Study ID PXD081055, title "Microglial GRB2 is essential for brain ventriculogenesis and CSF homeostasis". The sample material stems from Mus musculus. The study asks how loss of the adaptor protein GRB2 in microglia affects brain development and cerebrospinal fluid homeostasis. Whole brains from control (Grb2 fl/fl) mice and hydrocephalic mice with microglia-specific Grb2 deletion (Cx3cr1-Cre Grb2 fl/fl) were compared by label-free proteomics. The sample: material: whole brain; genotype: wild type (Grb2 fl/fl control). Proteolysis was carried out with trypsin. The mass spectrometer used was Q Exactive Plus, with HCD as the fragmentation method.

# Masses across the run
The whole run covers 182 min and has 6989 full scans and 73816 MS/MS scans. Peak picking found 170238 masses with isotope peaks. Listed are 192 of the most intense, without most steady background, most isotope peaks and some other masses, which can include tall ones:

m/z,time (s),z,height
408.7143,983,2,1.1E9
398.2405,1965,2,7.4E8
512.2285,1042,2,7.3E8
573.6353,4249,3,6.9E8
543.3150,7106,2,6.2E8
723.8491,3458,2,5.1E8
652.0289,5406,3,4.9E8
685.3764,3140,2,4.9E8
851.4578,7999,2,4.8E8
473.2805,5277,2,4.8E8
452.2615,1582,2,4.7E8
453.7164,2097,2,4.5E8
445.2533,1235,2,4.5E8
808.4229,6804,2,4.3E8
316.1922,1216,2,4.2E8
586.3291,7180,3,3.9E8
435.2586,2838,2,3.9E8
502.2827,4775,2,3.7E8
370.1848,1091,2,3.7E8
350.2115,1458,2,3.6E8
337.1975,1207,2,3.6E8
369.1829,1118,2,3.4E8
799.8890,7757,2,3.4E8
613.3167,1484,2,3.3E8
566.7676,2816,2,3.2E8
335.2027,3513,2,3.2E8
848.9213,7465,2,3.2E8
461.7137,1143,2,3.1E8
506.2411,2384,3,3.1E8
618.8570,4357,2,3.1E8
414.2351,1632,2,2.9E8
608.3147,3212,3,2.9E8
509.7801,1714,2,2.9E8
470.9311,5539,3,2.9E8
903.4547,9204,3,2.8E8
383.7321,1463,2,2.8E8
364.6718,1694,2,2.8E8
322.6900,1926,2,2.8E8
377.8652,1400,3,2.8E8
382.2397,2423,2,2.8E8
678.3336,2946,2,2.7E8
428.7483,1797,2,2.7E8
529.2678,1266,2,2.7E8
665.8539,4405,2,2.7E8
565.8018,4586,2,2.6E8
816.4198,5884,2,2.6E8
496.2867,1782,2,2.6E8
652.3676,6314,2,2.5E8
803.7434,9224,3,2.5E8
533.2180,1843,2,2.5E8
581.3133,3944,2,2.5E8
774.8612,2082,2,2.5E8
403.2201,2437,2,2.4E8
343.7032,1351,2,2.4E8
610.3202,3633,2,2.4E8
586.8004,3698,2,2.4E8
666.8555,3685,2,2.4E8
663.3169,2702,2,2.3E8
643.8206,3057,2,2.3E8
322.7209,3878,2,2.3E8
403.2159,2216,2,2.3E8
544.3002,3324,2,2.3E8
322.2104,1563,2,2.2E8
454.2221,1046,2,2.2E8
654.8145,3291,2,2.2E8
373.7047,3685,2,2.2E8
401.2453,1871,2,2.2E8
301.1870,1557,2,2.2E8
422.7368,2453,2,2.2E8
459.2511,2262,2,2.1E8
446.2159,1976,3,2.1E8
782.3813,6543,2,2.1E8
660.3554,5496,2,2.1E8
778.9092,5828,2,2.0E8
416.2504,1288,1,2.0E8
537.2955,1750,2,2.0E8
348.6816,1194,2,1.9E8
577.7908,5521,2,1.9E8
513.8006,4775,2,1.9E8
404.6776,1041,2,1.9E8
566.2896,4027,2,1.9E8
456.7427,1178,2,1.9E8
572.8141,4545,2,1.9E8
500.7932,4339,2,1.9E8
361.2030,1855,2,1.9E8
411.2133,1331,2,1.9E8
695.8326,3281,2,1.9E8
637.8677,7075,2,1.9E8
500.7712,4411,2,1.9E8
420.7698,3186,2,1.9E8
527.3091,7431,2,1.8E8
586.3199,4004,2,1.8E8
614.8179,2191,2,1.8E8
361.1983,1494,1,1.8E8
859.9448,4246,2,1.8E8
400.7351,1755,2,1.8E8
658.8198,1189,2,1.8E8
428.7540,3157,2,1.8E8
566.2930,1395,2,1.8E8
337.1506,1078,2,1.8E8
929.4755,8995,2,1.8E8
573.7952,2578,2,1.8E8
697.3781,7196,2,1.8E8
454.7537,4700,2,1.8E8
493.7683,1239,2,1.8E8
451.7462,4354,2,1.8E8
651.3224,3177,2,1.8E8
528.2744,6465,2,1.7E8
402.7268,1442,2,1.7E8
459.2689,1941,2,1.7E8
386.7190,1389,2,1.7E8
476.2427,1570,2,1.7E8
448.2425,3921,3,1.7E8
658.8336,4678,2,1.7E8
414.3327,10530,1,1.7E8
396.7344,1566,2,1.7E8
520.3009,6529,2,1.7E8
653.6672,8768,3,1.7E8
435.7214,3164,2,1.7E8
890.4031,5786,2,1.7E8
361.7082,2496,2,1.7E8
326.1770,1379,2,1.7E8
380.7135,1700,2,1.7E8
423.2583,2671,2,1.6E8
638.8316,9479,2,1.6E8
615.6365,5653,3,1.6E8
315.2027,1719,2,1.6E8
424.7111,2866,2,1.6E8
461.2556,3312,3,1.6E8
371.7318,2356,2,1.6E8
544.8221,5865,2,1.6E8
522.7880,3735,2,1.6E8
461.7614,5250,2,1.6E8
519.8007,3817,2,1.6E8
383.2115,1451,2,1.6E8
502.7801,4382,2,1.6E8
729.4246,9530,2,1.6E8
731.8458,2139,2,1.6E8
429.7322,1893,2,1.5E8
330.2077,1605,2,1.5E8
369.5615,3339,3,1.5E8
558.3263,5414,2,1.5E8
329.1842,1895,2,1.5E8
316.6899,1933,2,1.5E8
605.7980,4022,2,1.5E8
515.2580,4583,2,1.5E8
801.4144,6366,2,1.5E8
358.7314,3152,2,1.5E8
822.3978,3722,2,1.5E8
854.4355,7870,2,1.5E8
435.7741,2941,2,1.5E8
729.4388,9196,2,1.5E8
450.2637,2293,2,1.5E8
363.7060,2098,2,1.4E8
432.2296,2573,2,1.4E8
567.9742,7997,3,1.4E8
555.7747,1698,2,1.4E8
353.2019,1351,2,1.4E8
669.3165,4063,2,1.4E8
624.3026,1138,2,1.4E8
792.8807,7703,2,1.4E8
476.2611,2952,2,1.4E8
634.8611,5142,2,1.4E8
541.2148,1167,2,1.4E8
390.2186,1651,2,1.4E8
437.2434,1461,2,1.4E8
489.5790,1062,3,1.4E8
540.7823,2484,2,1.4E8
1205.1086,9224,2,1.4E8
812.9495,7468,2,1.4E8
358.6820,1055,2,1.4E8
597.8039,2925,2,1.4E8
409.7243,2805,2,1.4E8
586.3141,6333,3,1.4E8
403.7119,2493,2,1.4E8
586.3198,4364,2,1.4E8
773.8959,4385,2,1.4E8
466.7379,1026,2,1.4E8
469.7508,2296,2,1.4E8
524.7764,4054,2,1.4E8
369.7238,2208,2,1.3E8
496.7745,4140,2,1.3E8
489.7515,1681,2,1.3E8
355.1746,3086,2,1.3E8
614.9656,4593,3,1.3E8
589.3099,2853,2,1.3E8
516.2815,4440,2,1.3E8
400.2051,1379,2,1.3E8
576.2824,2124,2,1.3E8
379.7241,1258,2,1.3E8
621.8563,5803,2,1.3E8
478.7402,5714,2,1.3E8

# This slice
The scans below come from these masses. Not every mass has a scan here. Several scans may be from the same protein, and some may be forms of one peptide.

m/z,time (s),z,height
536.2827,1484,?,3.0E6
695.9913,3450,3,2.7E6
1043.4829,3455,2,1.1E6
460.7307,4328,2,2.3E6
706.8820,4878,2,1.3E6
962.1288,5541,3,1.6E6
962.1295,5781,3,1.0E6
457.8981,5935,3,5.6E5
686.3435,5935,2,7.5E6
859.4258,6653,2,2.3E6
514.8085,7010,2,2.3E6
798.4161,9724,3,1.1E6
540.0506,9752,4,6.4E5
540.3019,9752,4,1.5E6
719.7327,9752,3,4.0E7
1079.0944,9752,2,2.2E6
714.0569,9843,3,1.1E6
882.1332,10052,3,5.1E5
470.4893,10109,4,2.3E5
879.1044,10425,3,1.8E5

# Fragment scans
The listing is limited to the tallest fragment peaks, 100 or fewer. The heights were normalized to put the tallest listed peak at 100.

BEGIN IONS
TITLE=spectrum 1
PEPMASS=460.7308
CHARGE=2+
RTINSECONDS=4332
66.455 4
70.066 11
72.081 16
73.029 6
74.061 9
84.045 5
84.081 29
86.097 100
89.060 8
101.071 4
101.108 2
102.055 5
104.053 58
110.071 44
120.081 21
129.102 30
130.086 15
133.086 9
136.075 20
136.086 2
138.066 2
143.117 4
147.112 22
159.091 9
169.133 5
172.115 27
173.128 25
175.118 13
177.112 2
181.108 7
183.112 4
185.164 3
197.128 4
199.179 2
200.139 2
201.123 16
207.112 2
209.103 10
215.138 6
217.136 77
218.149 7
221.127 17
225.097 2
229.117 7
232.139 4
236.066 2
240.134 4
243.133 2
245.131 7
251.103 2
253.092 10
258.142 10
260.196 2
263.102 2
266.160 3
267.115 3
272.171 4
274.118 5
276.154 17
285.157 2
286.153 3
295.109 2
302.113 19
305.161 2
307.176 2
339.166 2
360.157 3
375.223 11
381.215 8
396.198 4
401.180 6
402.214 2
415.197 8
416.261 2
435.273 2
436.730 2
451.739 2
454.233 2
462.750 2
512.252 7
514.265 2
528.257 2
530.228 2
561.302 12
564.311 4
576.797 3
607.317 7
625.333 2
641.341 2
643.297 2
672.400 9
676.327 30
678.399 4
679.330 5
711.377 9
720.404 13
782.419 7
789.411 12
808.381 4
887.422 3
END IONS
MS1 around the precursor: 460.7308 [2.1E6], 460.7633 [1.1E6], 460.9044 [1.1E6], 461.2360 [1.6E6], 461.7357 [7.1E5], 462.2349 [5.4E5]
Match: MIDWVEK
Certainty: 99%
Next best: none in contention
Protein: ATP synthase peripheral stalk subunit b, mitochondrial (Atp5pb, Q9CQQ7)
Interpreted peaks: 147.11 (y1), 276.15 (y2), 375.22 (y3), 561.30 (y4), 676.33 (y5), 789.41 (y6), 245.13 (b2), 360.16 (b3), 129.10 (y1-H2O), 130.09 (y1-NH3), 258.14 (y2-H2O), 217.14 (a2), 201.12 (int ID-CO), 229.12 (int ID), 274.12 (int DW-CO), 286.15 (int WV), 302.11 (int DW), 401.18 (int DWV), 415.20 (int IDW), 514.27 (int IDWV), 72.08 (imm(V)), 84.05 (imm(E-H2O)), 84.08 (imm(K-NH3)), 86.10 (imm(L/I)), 101.11 (imm(K)), 102.06 (imm(E)), 104.05 (imm(M)), 159.09 (imm(W))

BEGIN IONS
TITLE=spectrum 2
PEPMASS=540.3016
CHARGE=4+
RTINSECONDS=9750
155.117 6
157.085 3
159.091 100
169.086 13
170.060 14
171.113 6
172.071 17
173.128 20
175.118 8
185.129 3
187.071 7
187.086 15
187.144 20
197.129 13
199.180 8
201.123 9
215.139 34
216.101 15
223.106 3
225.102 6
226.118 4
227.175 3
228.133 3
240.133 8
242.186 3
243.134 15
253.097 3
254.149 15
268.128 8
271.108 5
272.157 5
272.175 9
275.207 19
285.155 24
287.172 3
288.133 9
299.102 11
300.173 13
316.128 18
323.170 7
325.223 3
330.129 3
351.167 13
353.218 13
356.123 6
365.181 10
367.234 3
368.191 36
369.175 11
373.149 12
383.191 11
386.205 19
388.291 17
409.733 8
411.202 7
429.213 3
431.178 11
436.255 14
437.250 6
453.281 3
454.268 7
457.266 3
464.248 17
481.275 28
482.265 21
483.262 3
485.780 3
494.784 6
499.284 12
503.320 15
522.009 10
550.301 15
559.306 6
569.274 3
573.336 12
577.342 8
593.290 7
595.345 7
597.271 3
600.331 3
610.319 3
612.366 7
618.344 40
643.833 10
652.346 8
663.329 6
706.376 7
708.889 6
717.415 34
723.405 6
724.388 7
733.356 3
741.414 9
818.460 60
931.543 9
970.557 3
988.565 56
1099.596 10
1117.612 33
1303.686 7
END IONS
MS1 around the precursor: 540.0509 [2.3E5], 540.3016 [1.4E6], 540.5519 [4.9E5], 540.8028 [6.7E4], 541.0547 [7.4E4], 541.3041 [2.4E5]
Match: NGLTLIELWEGLTVDDIKK with an M+1 precursor
Certainty: 99%
Next best: none in contention
Protein: Succinyl-CoA:3-ketoacid coenzyme A transferase 1, mitochondrial (Oxct1, Q9D0K2)
Interpreted peaks: 275.21 (y2), 388.29 (y3), 503.32 (y4), 618.34 (y5), 717.42 (y6), 818.46 (y7), 409.73 (y7 2+), 931.54 (y8), 988.57 (y9), 494.78 (y9 2+), 1117.61 (y10), 559.31 (y10 2+), 1303.69 (y11), 652.35 (y11 2+), 708.89 (y12 2+), 172.07 (b2), 285.16 (b3), 386.21 (b4), 499.28 (b5), 612.37 (b6), 741.41 (b7), 600.33 (y5-H2O), 457.27 (y8-H2O 2+), 970.56 (y9-H2O), 485.78 (y9-H2O 2+), 1099.60 (y10-H2O), 550.30 (y10-H2O 2+), 643.83 (y11-NH3 2+), 268.13 (b3-NH3), 368.19 (b4-H2O), 369.18 (b4-NH3), 481.28 (b5-H2O), 482.27 (b5-NH3), 595.35 (b6-NH3), 723.41 (b7-H2O), 724.39 (b7-NH3), 171.11 (int GL), 173.13 (int TV-CO), 187.07 (int EG), 187.14 (int LT-CO), 197.13 (int LT-H2O), 199.18 (int LI-CO), 201.12 (int TV), 215.14 (int LT), 227.18 (int LI), 242.19 (int IK), 243.13 (int IE), 288.13 (int WE-CO), 316.13 (int WE), 330.13 (int VDD), 373.15 (int WEG), 411.20 (int ELW-H2O), 429.21 (int ELW), 431.18 (int TVDD), 159.09 (imm(W))

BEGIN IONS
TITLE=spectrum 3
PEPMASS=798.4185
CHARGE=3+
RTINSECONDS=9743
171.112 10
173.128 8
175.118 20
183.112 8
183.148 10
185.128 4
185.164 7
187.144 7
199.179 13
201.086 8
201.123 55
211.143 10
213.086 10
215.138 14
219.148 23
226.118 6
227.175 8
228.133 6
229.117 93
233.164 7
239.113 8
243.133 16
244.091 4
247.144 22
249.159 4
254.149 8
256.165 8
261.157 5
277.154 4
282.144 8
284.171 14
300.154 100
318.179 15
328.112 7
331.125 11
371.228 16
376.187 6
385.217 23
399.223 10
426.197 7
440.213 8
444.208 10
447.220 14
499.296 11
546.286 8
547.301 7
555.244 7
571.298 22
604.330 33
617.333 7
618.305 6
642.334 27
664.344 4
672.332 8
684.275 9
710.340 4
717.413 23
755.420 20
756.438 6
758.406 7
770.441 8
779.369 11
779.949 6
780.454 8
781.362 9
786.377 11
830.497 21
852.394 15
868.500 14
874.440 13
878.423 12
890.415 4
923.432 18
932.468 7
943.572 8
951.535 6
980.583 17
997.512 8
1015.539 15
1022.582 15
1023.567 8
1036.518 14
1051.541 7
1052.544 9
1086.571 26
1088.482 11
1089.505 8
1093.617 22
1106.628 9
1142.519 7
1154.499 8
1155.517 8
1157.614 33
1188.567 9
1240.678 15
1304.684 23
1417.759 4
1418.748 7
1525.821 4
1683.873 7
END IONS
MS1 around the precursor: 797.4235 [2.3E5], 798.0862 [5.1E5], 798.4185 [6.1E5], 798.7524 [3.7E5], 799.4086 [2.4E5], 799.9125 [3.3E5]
Match: VEAVFVGTGDLFAAM(+15.99)LLAWTHK with an M+1 precursor
Certainty: 99%
Next best: none in contention
Protein: Pyridoxal kinase (Pdxk, Q8K183)
Interpreted peaks: 284.17 (y2), 385.22 (y3), 571.30 (y4), 642.33 (y5), 755.42 (y6), 868.50 (y7), 1015.54 (y8), 1086.57 (y9), 1157.61 (y10), 1304.68 (y11), 1417.76 (y12), 874.44 (y16 2+), 997.51 (y18 2+), 229.12 (b2), 300.15 (b3), 399.22 (b4), 546.29 (b5), 951.54 (y8-CH4SO), 1022.58 (y9-CH4SO), 1093.62 (y10-CH4SO), 1240.68 (y11-CH4SO), 1525.82 (y14-CH4SO), 1683.87 (y16-CH4SO), 282.14 (b3-H2O), 201.12 (a2), 371.23 (a4), 318.18 (int AVF), 331.13 (int GTGD), 376.19 (int DLF), 447.22 (int EAVF)

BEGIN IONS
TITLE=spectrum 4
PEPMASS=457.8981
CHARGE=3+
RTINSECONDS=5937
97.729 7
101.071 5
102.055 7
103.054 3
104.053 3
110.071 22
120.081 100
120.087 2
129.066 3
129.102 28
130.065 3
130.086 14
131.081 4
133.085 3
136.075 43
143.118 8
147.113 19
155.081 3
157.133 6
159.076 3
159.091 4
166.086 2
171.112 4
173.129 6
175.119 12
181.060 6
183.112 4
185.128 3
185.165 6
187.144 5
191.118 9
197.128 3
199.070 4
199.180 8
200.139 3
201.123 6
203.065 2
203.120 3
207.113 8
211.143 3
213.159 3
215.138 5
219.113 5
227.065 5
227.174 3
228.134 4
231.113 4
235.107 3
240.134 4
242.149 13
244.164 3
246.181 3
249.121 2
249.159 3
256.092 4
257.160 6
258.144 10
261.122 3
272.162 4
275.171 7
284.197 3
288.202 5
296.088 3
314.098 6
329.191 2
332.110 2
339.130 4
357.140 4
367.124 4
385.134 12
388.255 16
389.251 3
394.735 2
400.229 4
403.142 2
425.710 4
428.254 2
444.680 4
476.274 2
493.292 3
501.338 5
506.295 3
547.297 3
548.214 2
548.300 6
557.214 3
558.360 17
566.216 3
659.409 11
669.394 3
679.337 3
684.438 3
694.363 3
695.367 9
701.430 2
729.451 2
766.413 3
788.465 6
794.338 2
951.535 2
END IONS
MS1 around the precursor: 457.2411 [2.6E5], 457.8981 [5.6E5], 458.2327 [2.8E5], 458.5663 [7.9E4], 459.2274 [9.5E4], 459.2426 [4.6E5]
Match: EDSAYFTGILQK
Certainty: 99%
Next best: none in contention
Protein: Reticulon-1 (Rtn1, Q8K0T0)
Interpreted peaks: 147.11 (y1), 275.17 (y2), 388.26 (y3), 501.34 (y4), 558.36 (y5), 659.41 (y6), 332.11 (b3), 403.14 (b4), 566.22 (b5), 129.10 (y1-H2O), 130.09 (y1-NH3), 257.16 (y2-H2O), 258.14 (y2-NH3), 788.47 (y7-H2O), 394.74 (y7-H2O 2+), 951.54 (y8-H2O), 476.27 (y8-H2O 2+), 227.07 (b2-H2O), 314.10 (b3-H2O), 385.13 (b4-H2O), 102.06 (a1), 131.08 (int SA-CO), 143.12 (int GI-CO), 159.08 (int SA), 171.11 (int GI), 199.18 (int IL-CO), 203.07 (int DS), 207.11 (int AY-CO), 227.17 (int IL), 231.11 (int FT-H2O), 235.11 (int AY), 242.15 (int LQ), 249.12 (int FT), 272.16 (int TGI), 284.20 (int GIL), 101.07 (imm(Q)), 120.08 (imm(F)), 136.08 (imm(Y))

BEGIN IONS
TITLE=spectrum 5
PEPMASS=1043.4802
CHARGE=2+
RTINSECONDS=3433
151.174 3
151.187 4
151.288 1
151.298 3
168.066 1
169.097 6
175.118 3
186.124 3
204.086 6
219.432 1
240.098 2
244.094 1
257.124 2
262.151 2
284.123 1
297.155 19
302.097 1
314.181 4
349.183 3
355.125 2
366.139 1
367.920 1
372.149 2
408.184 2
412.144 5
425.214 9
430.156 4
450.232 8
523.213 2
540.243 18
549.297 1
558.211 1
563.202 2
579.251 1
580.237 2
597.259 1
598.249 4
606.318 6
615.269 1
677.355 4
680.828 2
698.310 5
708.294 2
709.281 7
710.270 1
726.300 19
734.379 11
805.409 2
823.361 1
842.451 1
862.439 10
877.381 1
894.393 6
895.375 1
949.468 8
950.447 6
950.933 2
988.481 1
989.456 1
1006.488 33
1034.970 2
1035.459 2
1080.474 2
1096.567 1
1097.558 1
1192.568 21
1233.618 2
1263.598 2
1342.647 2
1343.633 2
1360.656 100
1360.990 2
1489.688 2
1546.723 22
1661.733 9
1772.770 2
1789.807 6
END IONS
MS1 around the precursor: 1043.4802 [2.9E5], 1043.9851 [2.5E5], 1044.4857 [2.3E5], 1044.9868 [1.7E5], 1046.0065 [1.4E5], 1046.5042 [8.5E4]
Match: PAQQDGEPAWGSGAGAGVTSSR
Certainty: 99%
Next best: none in contention
Protein: Reticulon-1 (Rtn1, Q8K0T0)
Interpreted peaks: 175.12 (y1), 262.15 (y2), 349.18 (y3), 450.23 (y4), 549.30 (y5), 606.32 (y6), 677.36 (y7), 734.38 (y8), 805.41 (y9), 862.44 (y10), 949.47 (y11), 1006.49 (y12), 1192.57 (y13), 1263.60 (y14), 1360.66 (y15), 680.83 (y15 2+), 1489.69 (y16), 1546.72 (y17), 1661.73 (y18), 1789.81 (y19), 169.10 (b2), 297.16 (b3), 425.21 (b4), 540.24 (b5), 597.26 (b6), 726.30 (b7), 823.36 (b8), 894.39 (b9), 1080.47 (b10), 988.48 (y12-H2O), 989.46 (y12-NH3), 1342.65 (y15-H2O), 1343.63 (y15-NH3), 1772.77 (y19-NH3), 950.93 (y20-NH3 2+), 408.18 (b4-NH3), 523.21 (b5-NH3), 579.25 (b6-H2O), 580.24 (b6-NH3), 708.29 (b7-H2O), 709.28 (b7-NH3), 698.31 (a7), 1034.97 (p-NH3 2+), 244.09 (int QD), 257.12 (int QQ), 284.12 (int GEP), 302.10 (int DGE), 372.15 (int QQD), 430.16 (int QDGE)

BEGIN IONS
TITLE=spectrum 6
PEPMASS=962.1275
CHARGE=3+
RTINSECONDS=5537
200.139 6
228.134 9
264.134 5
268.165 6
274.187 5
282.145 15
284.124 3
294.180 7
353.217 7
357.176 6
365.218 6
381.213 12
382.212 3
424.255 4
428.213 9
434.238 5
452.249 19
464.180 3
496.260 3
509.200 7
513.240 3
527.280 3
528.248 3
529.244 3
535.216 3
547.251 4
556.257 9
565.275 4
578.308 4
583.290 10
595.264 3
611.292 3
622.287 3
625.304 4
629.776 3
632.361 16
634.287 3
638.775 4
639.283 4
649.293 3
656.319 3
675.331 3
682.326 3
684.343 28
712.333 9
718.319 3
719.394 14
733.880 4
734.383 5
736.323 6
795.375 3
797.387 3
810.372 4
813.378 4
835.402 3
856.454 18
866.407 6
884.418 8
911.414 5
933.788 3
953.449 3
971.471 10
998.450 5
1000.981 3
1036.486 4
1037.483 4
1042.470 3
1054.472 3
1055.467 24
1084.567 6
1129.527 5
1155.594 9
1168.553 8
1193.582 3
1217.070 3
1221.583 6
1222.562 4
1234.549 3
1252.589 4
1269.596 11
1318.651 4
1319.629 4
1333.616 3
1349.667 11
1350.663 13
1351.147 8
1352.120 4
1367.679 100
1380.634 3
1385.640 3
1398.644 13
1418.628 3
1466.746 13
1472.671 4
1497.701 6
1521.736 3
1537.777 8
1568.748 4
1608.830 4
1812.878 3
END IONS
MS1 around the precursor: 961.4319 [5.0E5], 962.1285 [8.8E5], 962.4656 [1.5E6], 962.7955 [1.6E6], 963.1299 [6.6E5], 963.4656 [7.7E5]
Match: SPPVAMETASTGM(+15.99)AAVPDALDHSPSSTLK
Certainty: 99%
Next best: none in contention
Protein: Reticulon-1 (Rtn1, Q8K0T0)
Interpreted peaks: 632.36 (y6), 719.39 (y7), 856.45 (y8), 971.47 (y9), 1084.57 (y10), 1155.59 (y11), 578.31 (y11 2+), 1367.68 (y13), 684.34 (y13 2+), 1466.75 (y14), 733.88 (y14 2+), 1537.78 (y15), 1608.83 (y16), 1812.88 (y18), 1000.98 (y20 2+), 1036.49 (y21 2+), 1217.07 (y24 2+), 1252.59 (y25 2+), 1350.66 (y27 2+), 282.15 (b3), 381.21 (b4), 452.25 (b5), 583.29 (b6), 712.33 (b7), 813.38 (b8), 884.42 (b9), 1129.53 (b12), 1418.63 (b15), 1349.67 (y13-H2O), 675.33 (y13-H2O 2+), 1318.65 (y27-CH4SO 2+), 264.13 (b3-H2O), 434.24 (b5-H2O), 565.28 (b6-H2O), 795.38 (b8-H2O), 866.41 (b9-H2O), 953.45 (b10-H2O), 1054.47 (b11-H2O), 353.22 (a4), 424.26 (a5), 268.17 (int PVA), 284.12 (int PDA), 294.18 (int PPV), 365.22 (int PPVA), 496.26 (int PPVAM), 528.25 (int PVAME), 625.30 (int PPVAME), 649.29 (int PDALDH), 734.38 (y14 2+ 13C)
Further peaks fit a co-eluting peptide: NLEAVETLGSTSTIC(+57.02)SDK/2 at m/z 962.96, with 228.13 (b2), 357.18 (b3), 428.21 (b4), 509.20 (y4), 527.28 (b5), 622.29 (y5), 911.41 (y8), 998.45 (y9), 1055.47 (y10), 1168.55 (y11), 1269.60 (y12), 1398.64 (y13), 1497.70 (y14), 1568.75 (y15)

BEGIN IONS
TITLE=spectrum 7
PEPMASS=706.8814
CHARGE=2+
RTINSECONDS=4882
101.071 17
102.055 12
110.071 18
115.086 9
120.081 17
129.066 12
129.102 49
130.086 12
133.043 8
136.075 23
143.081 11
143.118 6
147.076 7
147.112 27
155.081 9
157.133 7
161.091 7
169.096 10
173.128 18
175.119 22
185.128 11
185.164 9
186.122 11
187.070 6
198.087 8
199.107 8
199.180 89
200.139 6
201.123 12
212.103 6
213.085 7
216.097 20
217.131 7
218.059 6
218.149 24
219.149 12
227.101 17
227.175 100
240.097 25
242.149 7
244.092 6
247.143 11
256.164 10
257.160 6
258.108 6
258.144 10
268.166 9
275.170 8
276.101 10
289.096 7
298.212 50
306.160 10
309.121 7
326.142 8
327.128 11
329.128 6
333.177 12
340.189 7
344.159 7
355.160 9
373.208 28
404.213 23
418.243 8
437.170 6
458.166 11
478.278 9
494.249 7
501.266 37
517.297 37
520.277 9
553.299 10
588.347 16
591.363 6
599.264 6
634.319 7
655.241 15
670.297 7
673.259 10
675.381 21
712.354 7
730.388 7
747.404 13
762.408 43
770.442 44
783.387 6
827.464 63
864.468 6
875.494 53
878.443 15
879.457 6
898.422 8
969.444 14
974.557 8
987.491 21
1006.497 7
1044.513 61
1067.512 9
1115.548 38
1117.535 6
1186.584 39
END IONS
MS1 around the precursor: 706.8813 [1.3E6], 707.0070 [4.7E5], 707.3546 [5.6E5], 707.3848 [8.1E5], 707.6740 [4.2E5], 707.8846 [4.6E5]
Match: LLAAGC(+57.02)GPGVLADAK
Certainty: 99%
Next best: none in contention
Protein: Phagosome assembly factor 1 (Phaf1, Q922R1)
Interpreted peaks: 147.11 (y1), 218.15 (y2), 333.18 (y3), 404.21 (y4), 517.30 (y5), 770.44 (y8), 827.46 (y9), 987.49 (y10), 494.25 (y10 2+), 1044.51 (y11), 1115.55 (y12), 1186.58 (y13), 227.18 (b2), 298.21 (b3), 129.10 (y1-H2O), 130.09 (y1-NH3), 200.14 (y2-H2O), 201.12 (y2-NH3), 199.18 (a2), 101.07 (int AG-CO), 115.09 (int AA-CO), 129.07 (int AG), 143.08 (int AA), 155.08 (int GP), 157.13 (int LA-CO), 185.13 (int LA), 187.07 (int AD), 212.10 (int GPG), 218.06 (int GC(+57.02)), 256.16 (int LAA), 258.11 (int ADA), 289.10 (int AGC(+57.02)), 553.30 (int PGVLAD), 133.04 (imm(C(cam)))

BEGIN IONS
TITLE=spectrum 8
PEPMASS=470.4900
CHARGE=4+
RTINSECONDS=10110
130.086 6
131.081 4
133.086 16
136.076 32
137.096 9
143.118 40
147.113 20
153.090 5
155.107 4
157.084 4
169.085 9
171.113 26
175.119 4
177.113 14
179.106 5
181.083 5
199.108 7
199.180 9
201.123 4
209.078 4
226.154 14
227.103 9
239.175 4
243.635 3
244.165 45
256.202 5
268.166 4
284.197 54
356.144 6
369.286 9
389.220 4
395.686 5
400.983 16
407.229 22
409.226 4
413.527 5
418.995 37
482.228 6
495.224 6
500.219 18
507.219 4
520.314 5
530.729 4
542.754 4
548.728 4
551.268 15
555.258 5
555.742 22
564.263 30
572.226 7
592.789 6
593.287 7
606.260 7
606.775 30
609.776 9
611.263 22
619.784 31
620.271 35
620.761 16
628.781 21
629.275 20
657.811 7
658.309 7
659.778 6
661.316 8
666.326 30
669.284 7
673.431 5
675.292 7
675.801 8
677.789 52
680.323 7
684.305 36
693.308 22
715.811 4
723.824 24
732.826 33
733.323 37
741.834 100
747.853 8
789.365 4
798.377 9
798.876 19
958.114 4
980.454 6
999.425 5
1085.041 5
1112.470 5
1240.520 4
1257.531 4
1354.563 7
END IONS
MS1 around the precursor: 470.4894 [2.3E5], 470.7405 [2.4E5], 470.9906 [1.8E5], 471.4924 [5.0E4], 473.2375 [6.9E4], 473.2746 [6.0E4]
Match: unidentified

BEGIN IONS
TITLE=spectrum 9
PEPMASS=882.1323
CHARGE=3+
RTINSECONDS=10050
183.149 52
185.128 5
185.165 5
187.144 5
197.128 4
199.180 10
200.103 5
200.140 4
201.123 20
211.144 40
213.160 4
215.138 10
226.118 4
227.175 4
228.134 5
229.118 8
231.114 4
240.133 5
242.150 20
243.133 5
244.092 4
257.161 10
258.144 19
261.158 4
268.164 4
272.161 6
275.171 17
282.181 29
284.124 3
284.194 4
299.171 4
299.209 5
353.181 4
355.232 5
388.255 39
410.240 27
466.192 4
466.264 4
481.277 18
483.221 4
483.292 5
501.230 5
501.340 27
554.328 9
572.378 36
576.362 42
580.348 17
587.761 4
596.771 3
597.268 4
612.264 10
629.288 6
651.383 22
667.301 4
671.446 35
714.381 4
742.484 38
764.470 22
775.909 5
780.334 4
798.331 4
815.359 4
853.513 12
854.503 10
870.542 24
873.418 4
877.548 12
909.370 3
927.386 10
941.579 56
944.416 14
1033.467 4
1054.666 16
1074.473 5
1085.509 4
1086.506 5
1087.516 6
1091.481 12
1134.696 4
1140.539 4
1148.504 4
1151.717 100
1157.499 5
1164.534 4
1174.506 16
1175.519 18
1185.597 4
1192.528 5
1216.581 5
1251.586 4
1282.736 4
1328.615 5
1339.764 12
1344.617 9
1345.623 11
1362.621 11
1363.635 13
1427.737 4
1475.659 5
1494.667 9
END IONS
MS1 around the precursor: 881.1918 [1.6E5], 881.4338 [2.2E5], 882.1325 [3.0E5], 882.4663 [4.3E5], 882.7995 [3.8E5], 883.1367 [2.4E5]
Match: SLGNEQWEFTLGMPLAQAVAILQK
Certainty: 99%
Next best: none in contention
Protein: Phagosome assembly factor 1 (Phaf1, Q922R1)
Interpreted peaks: 275.17 (y2), 388.26 (y3), 501.34 (y4), 572.38 (y5), 671.45 (y6), 742.48 (y7), 870.54 (y8), 941.58 (y9), 1054.67 (y10), 1151.72 (y11), 576.36 (y11 2+), 1339.76 (y13), 201.12 (b2), 258.14 (b3), 501.23 (b5), 629.29 (b6), 815.36 (b7), 944.42 (b8), 1091.48 (b9), 1192.53 (b10), 1362.62 (b12), 257.16 (y2-H2O), 853.51 (y8-NH3), 1134.70 (y11-NH3), 240.13 (b3-H2O), 483.22 (b5-H2O), 612.26 (b6-NH3), 927.39 (b8-NH3), 1174.51 (b10-H2O), 1344.62 (b12-H2O), 1475.66 (b13-H2O), 1164.53 (a10), 183.15 (int PL-CO), 185.13 (int LA), 187.14 (int TL-CO), 197.13 (int TL-H2O), 199.18 (int IL-CO), 200.10 (int AQ), 211.14 (int PL), 215.14 (int TL), 227.18 (int IL), 242.15 (int LQ), 244.09 (int NE), 272.16 (int TLG), 282.18 (int PLA), 284.19 (int VAI), 299.17 (int QAV), 355.23 (int ILQ), 410.24 (int PLAQ), 481.28 (int PLAQA), 580.35 (int PLAQAV), 1175.52 (b10-H2O 13C), 1345.62 (b12-H2O 13C), 1363.64 (b12 13C)

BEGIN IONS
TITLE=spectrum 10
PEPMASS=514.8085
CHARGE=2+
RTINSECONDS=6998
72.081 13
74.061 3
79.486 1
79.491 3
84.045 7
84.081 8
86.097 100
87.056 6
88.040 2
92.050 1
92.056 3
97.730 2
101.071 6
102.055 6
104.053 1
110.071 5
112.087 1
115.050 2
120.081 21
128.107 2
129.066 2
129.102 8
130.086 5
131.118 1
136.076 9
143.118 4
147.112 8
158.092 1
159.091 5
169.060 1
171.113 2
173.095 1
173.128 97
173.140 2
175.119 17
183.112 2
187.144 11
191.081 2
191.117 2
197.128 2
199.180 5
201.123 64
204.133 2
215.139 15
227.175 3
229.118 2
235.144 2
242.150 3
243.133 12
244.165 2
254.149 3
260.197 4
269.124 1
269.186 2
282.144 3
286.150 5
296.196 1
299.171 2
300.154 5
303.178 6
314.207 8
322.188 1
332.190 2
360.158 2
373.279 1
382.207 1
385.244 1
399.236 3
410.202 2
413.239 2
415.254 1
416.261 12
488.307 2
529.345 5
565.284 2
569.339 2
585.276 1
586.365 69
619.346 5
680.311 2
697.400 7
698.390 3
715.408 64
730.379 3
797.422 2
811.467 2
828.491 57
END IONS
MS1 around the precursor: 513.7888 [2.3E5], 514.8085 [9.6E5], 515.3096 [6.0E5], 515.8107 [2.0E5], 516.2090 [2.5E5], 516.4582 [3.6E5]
Match: SLLEGLLQR
Certainty: 99%
Next best: none in contention
Protein: Beta-adrenergic receptor kinase 1 (Grk2, Q99MK8) (or a close relative)
Interpreted peaks: 175.12 (y1), 303.18 (y2), 416.26 (y3), 529.35 (y4), 586.37 (y5), 715.41 (y6), 828.49 (y7), 201.12 (b2), 314.21 (b3), 158.09 (y1-NH3), 286.15 (y2-NH3), 399.24 (y3-NH3), 569.34 (y5-NH3), 697.40 (y6-H2O), 811.47 (y7-NH3), 183.11 (b2-H2O), 296.20 (b3-H2O), 173.13 (a2), 143.12 (int GL-CO), 171.11 (int GL), 199.18 (int LL-CO), 215.14 (int LE-CO), 227.18 (int LL), 242.15 (int LQ), 243.13 (int LE), 282.14 (int LEG-H2O), 300.15 (int LEG), 413.24 (int LLEG), 84.05 (imm(E-H2O)), 86.10 (imm(L/I)), 101.07 (imm(Q)), 102.06 (imm(E)), 112.09 (imm(R-NH3))

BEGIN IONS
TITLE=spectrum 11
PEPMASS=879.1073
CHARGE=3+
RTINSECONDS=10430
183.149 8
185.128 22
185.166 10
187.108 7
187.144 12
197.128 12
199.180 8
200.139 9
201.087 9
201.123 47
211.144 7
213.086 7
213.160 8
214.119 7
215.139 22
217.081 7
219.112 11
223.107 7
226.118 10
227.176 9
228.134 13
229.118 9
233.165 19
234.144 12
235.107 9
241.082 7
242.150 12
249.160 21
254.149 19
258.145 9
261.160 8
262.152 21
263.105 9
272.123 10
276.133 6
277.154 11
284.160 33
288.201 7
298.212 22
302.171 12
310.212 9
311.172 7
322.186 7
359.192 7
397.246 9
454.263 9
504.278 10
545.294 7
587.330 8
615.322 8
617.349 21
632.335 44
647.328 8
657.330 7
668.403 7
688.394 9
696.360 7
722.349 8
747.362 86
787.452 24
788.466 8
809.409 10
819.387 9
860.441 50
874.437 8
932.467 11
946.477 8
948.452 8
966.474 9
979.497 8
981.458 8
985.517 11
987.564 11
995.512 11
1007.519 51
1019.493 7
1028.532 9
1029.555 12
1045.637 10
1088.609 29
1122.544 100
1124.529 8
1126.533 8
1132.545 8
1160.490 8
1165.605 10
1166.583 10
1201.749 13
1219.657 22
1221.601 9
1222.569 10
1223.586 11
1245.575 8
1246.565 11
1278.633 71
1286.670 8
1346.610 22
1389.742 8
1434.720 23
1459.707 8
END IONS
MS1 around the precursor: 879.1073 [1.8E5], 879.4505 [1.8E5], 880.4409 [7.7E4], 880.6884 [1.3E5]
Match: SLTLGYM(+15.99)AEAFGVGVDFIDQELSR with an M+1 precursor
Certainty: 90%
Next best: none in contention
Protein: 26S proteasome non-ATPase regulatory subunit 6 (Psmd6, Q99JI4)
Interpreted peaks: 262.15 (y2), 504.28 (y4), 632.34 (y5), 747.36 (y6), 860.44 (y7), 1007.52 (y8), 1122.54 (y9), 1221.60 (y10), 1278.63 (y11), 1434.72 (y13), 201.12 (b2), 302.17 (b3), 284.16 (b3-H2O), 397.25 (b4-H2O), 454.26 (b5-H2O), 214.12 (int GVG), 272.12 (int AEA), 276.13 (int AFG)

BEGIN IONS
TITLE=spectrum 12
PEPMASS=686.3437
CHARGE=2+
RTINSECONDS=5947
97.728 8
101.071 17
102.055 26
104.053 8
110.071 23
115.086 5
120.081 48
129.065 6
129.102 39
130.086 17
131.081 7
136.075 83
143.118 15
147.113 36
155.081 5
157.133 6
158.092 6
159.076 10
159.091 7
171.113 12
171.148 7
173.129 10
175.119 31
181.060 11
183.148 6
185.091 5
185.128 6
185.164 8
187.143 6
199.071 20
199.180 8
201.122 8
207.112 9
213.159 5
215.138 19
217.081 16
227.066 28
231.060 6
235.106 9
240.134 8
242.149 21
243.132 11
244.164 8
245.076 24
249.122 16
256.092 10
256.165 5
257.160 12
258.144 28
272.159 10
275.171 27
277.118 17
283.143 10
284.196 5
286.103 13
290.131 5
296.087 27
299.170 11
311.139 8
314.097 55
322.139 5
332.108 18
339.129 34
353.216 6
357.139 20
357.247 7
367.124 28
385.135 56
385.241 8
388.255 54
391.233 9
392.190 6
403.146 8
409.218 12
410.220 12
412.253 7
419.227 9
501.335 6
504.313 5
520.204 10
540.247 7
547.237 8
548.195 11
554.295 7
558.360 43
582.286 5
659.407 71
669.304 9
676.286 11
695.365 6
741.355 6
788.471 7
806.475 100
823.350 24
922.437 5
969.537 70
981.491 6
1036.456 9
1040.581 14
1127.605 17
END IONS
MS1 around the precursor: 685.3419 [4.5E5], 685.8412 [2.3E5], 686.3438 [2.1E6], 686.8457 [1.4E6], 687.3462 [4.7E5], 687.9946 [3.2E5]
The same neutral mass as scan 4, in a different charge state and at about the same time. Shared peaks include scan 4's b3, b4, y1, y2, y3, y4, y5 and y6.
Match: EDSAYFTGILQK
Certainty: 99%
Next best: none in contention
Protein: Reticulon-1 (Rtn1, Q8K0T0)
Interpreted peaks: 147.11 (y1), 275.17 (y2), 388.26 (y3), 501.34 (y4), 558.36 (y5), 659.41 (y6), 806.48 (y7), 969.54 (y8), 1040.58 (y9), 1127.61 (y10), 245.08 (b2), 332.11 (b3), 403.15 (b4), 129.10 (y1-H2O), 130.09 (y1-NH3), 257.16 (y2-H2O), 258.14 (y2-NH3), 788.47 (y7-H2O), 227.07 (b2-H2O), 314.10 (b3-H2O), 385.14 (b4-H2O), 548.20 (b5-H2O), 102.06 (a1), 217.08 (a2), 131.08 (int SA-CO), 143.12 (int GI-CO), 159.08 (int SA), 171.11 (int GI), 207.11 (int AY-CO), 235.11 (int AY), 242.15 (int LQ), 249.12 (int FT), 272.16 (int TGI), 283.14 (int YF-CO), 284.20 (int GIL), 311.14 (int YF), 322.14 (int SAY), 385.24 (int TGIL), 412.25 (int GILQ), 419.23 (int FTGI), 101.07 (imm(Q)), 120.08 (imm(F)), 136.08 (imm(Y))

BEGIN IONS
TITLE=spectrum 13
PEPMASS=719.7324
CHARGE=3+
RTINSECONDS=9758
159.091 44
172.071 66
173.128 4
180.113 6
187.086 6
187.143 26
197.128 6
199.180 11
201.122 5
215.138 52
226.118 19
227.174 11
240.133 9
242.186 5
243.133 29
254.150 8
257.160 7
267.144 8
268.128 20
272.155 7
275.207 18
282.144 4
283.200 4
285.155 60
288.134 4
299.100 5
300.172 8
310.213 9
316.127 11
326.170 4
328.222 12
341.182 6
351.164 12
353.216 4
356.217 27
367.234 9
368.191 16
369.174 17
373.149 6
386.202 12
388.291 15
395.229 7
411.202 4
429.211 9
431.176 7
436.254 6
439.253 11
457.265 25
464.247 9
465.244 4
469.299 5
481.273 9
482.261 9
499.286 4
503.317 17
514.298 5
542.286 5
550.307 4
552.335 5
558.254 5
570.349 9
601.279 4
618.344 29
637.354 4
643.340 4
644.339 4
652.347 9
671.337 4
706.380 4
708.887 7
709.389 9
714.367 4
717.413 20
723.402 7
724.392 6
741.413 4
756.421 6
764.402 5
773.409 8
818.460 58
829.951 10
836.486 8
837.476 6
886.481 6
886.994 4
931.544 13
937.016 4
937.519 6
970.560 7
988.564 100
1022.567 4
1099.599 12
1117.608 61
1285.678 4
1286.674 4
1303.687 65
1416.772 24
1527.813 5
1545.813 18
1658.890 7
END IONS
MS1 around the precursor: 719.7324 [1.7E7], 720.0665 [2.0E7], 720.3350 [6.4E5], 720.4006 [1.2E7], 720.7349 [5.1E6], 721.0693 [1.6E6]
Match: NGLTLIELWEGLTVDDIKK
Certainty: 99%
Next best: none in contention
Protein: Succinyl-CoA:3-ketoacid coenzyme A transferase 1, mitochondrial (Oxct1, Q9D0K2)
Interpreted peaks: 275.21 (y2), 388.29 (y3), 503.32 (y4), 618.34 (y5), 717.41 (y6), 818.46 (y7), 931.54 (y8), 988.56 (y9), 1117.61 (y10), 1303.69 (y11), 652.35 (y11 2+), 1416.77 (y12), 708.89 (y12 2+), 1545.81 (y13), 773.41 (y13 2+), 1658.89 (y14), 829.95 (y14 2+), 937.02 (y16 2+), 172.07 (b2), 285.16 (b3), 386.20 (b4), 499.29 (b5), 741.41 (b7), 970.56 (y9-H2O), 1099.60 (y10-H2O), 550.31 (y10-H2O 2+), 1285.68 (y11-H2O), 643.34 (y11-H2O 2+), 1527.81 (y13-H2O), 764.40 (y13-H2O 2+), 267.14 (b3-H2O), 268.13 (b3-NH3), 368.19 (b4-H2O), 369.17 (b4-NH3), 481.27 (b5-H2O), 482.26 (b5-NH3), 723.40 (b7-H2O), 724.39 (b7-NH3), 836.49 (b8-H2O), 837.48 (b8-NH3), 1022.57 (b9-H2O), 257.16 (a3), 173.13 (int TV-CO), 187.14 (int LT-CO), 197.13 (int LT-H2O), 199.18 (int LI-CO), 201.12 (int TV), 215.14 (int LT), 227.17 (int LI), 242.19 (int IK), 243.13 (int IE), 288.13 (int WE-CO), 300.17 (int LW), 310.21 (int LTL-H2O), 316.13 (int WE), 328.22 (int LTL), 356.22 (int LIE), 373.15 (int WEG), 411.20 (int ELW-H2O), 429.21 (int ELW), 431.18 (int TVDD), 457.27 (int TLIE), 469.30 (int LIEL), 558.25 (int ELWE), 159.09 (imm(W)), 709.39 (y12 2+ 13C), 937.52 (y16 2+ 13C), 1286.67 (y11-H2O 13C)

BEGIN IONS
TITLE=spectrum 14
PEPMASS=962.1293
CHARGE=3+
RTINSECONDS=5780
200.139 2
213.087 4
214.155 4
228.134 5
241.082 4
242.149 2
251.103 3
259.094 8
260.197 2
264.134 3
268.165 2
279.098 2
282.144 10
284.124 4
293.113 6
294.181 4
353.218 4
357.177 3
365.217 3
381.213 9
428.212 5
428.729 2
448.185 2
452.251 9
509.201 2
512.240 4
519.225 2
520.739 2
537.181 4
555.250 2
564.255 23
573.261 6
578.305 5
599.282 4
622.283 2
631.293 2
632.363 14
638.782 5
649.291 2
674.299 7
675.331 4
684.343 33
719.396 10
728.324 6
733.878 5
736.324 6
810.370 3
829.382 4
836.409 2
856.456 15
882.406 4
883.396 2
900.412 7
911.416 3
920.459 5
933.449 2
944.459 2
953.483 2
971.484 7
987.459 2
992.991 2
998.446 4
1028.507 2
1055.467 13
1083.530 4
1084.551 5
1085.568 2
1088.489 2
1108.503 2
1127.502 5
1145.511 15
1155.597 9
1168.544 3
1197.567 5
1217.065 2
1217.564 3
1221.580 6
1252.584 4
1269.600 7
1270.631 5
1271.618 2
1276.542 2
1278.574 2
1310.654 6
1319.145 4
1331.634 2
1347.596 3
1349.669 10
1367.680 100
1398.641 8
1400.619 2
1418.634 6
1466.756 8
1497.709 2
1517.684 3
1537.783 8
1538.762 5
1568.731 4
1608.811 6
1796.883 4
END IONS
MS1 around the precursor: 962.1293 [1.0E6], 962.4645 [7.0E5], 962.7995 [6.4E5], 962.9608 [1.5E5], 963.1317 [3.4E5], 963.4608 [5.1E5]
Same precursor as scan 6, but 4 min later. A modification may sit on another residue here, which would move the fragments between the two sites. Shared peaks include scan 6's y13, y13 2+, y14, y14 2+, y15, y16, y24 2+ and y25 2+.
Match: SPPVAM(+15.99)ETASTGMAAVPDALDHSPSSTLK
Certainty: 90%
Next best: PSPVAM(+15.99)ETASTGMAAVPDALDHSPSSTLK (confidence 5%)
The peaks leave doubt about the order of one residue pair.
Protein: Reticulon-1 (Rtn1, Q8K0T0)
Interpreted peaks for the leading candidate: 260.20 (y2), 632.36 (y6), 719.40 (y7), 856.46 (y8), 428.73 (y8 2+), 971.48 (y9), 1084.55 (y10), 1155.60 (y11), 578.31 (y11 2+), 1270.63 (y12), 1367.68 (y13), 684.34 (y13 2+), 1466.76 (y14), 733.88 (y14 2+), 1537.78 (y15), 1608.81 (y16), 1796.88 (y18), 992.99 (y20 2+), 1028.51 (y21 2+), 1217.07 (y24 2+), 1252.58 (y25 2+), 282.14 (b3), 381.21 (b4), 452.25 (b5), 599.28 (b6), 728.32 (b7), 829.38 (b8), 900.41 (b9), 987.46 (b10), 1088.49 (b11), 1145.51 (b12), 1276.54 (b13), 1347.60 (b14), 1418.63 (b15), 1517.68 (b16), 953.48 (y9-H2O), 1349.67 (y13-H2O), 675.33 (y13-H2O 2+), 264.13 (b3-H2O), 836.41 (b9-CH4SO), 882.41 (b9-H2O), 1127.50 (b12-H2O), 1400.62 (b15-H2O), 353.22 (a4), 213.09 (int PD), 242.15 (int AAV), 268.17 (int PVA), 284.12 (int PDA), 294.18 (int PPV), 365.22 (int PPVA), 649.29 (int PDALDH), 1217.56 (y24 2+ 13C)

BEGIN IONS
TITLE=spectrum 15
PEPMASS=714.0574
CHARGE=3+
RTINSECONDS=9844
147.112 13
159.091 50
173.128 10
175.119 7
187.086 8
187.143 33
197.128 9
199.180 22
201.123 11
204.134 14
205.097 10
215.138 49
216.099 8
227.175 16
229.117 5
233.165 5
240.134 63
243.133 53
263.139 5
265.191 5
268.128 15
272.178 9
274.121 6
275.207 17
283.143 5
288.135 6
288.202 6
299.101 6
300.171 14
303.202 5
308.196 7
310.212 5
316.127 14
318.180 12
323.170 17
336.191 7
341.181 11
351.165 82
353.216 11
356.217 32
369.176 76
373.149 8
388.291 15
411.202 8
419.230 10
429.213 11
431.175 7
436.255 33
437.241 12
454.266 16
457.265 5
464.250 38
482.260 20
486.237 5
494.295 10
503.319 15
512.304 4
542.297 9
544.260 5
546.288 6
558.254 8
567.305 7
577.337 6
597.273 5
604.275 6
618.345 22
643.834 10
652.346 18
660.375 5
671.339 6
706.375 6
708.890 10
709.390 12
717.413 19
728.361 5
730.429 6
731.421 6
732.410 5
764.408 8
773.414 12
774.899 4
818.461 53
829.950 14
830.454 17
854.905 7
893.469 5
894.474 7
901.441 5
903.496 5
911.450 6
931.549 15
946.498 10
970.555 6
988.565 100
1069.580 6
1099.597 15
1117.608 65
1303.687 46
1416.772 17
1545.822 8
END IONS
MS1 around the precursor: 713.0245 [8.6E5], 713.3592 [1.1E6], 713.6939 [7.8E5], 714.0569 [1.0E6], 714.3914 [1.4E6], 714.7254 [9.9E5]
Relative to scan 13, the neutral mass is about 17.03 Da lighter. The peaks in common include that scan's y10, y11, y11 2+, y12, y12 2+, y13, y13 2+ and y14 2+. Moved by the same mass: that scan's b3 to 268.13, b4 to 369.18, b5 to 482.26.
Match: N(-17.03)GLTLIELWEGLTVDDIKK
Certainty: 70%
Next best: none in contention
Protein: Succinyl-CoA:3-ketoacid coenzyme A transferase 1, mitochondrial (Oxct1, Q9D0K2), if the peptide is right
Interpreted peaks: 147.11 (y1), 275.21 (y2), 388.29 (y3), 503.32 (y4), 618.35 (y5), 717.41 (y6), 818.46 (y7), 931.55 (y8), 988.57 (y9), 1117.61 (y10), 1303.69 (y11), 652.35 (y11 2+), 1416.77 (y12), 708.89 (y12 2+), 1545.82 (y13), 773.41 (y13 2+), 829.95 (y14 2+), 268.13 (b3), 369.18 (b4), 482.26 (b5), 457.27 (y8-H2O 2+), 970.56 (y9-H2O), 1099.60 (y10-H2O), 643.83 (y11-NH3 2+), 764.41 (y13-H2O 2+), 351.17 (b4-H2O), 464.25 (b5-H2O), 577.34 (b6-H2O), 706.38 (b7-H2O), 240.13 (a3), 341.18 (a4), 454.27 (a5), 173.13 (int TV-CO), 187.14 (int LT-CO), 197.13 (int LT-H2O), 199.18 (int LI-CO), 201.12 (int TV), 215.14 (int LT), 227.18 (int LI), 229.12 (int DI), 243.13 (int IE), 288.14 (int WE-CO), 300.17 (int LW), 316.13 (int WE), 356.22 (int LIE), 373.15 (int WEG), 411.20 (int ELW-H2O), 429.21 (int ELW), 431.18 (int TVDD), 486.24 (int LWEG), 542.30 (int IELW), 558.25 (int ELWE), 159.09 (imm(W)), 709.39 (y12 2+ 13C), 830.45 (y14 2+ 13C)

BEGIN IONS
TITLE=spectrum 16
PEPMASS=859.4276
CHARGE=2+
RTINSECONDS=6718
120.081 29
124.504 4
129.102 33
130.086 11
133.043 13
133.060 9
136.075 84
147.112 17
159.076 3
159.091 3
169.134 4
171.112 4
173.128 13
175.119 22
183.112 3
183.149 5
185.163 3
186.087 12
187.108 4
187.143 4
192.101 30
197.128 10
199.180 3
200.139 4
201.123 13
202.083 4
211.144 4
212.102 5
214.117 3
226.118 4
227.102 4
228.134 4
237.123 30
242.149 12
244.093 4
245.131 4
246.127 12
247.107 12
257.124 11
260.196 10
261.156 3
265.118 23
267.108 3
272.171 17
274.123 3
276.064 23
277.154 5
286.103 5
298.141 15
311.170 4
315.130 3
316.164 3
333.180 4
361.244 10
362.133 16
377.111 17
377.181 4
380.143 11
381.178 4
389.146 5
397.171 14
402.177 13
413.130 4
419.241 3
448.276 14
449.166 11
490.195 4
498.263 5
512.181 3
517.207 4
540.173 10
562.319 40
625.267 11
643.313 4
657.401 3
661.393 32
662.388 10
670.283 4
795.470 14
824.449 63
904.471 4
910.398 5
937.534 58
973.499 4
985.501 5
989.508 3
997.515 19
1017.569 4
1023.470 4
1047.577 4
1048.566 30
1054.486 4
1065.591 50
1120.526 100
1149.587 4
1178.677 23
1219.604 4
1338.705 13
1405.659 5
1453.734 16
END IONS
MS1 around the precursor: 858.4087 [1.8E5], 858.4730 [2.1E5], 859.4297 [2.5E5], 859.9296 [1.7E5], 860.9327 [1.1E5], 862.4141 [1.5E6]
Match: YTDC(+57.02)LQLYVNSTLK
Certainty: 99%
Next best: none in contention
Protein: Reticulon-1 (Rtn1, Q8K0T0)
Interpreted peaks: 147.11 (y1), 260.20 (y2), 361.24 (y3), 448.28 (y4), 562.32 (y5), 661.39 (y6), 824.45 (y7), 937.53 (y8), 1065.59 (y9), 1178.68 (y10), 1338.71 (y11), 1453.73 (y12), 265.12 (b2), 380.14 (b3), 540.17 (b4), 129.10 (y1-H2O), 130.09 (y1-NH3), 1047.58 (y9-H2O), 1048.57 (y9-NH3), 247.11 (b2-H2O), 362.13 (b3-H2O), 237.12 (a2), 512.18 (a4), 202.08 (int NS), 214.12 (int VN), 242.15 (int LQ), 246.13 (int C(+57.02)L-CO), 274.12 (int C(+57.02)L), 276.06 (int DC(+57.02)), 277.15 (int LY), 377.11 (int TDC(+57.02)), 377.18 (int YVN), 389.15 (int DC(+57.02)L), 402.18 (int C(+57.02)LQ), 490.20 (int TDC(+57.02)L), 517.21 (int DC(+57.02)LQ), 133.04 (imm(C(cam))), 136.08 (imm(Y))

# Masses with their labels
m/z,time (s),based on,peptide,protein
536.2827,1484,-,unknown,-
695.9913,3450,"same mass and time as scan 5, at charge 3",PAQQDGEPAWGSGAGAGVTSSR,Rtn1
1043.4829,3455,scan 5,PAQQDGEPAWGSGAGAGVTSSR,Rtn1
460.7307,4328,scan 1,MIDWVEK,Atp5pb
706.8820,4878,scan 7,LLAAGC(+57.02)GPGVLADAK,Phaf1
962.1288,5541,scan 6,SPPVAMETASTGM(+15.99)AAVPDALDHSPSSTLK,Rtn1
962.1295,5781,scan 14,SPPVAM(+15.99)ETASTGMAAVPDALDHSPSSTLK,Rtn1
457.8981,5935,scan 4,EDSAYFTGILQK,Rtn1
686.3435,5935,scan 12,EDSAYFTGILQK,Rtn1
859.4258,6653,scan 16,YTDC(+57.02)LQLYVNSTLK,Rtn1
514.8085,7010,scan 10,SLLEGLLQR,Grk2 (or a close relative)
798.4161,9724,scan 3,VEAVFVGTGDLFAAM(+15.99)LLAWTHK with an M+1 precursor,Pdxk
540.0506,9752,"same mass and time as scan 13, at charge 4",NGLTLIELWEGLTVDDIKK,Oxct1
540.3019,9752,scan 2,NGLTLIELWEGLTVDDIKK with an M+1 precursor,Oxct1
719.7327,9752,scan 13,NGLTLIELWEGLTVDDIKK,Oxct1
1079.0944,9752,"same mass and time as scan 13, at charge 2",NGLTLIELWEGLTVDDIKK,Oxct1
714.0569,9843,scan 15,N(-17.03)GLTLIELWEGLTVDDIKK (uncertain),"Oxct1, if the peptide is right"
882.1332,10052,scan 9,SLGNEQWEFTLGMPLAQAVAILQK,Phaf1
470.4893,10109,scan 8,unknown,-
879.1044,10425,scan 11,SLTLGYM(+15.99)AEAFGVGVDFIDQELSR with an M+1 precursor,Psmd6

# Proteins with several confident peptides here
- Scans 4, 5, 6, 12, 14 and 16: 4 peptides of Reticulon-1 (Rtn1, Q8K0T0). These scans cover residues 40-61, 70-98, 118-129 and 679-692 of its 780 residues.
- Scans 7 and 9: 2 peptides of Phagosome assembly factor 1 (Phaf1, Q922R1). These scans cover residues 11-34 and 217-231 of its 422 residues.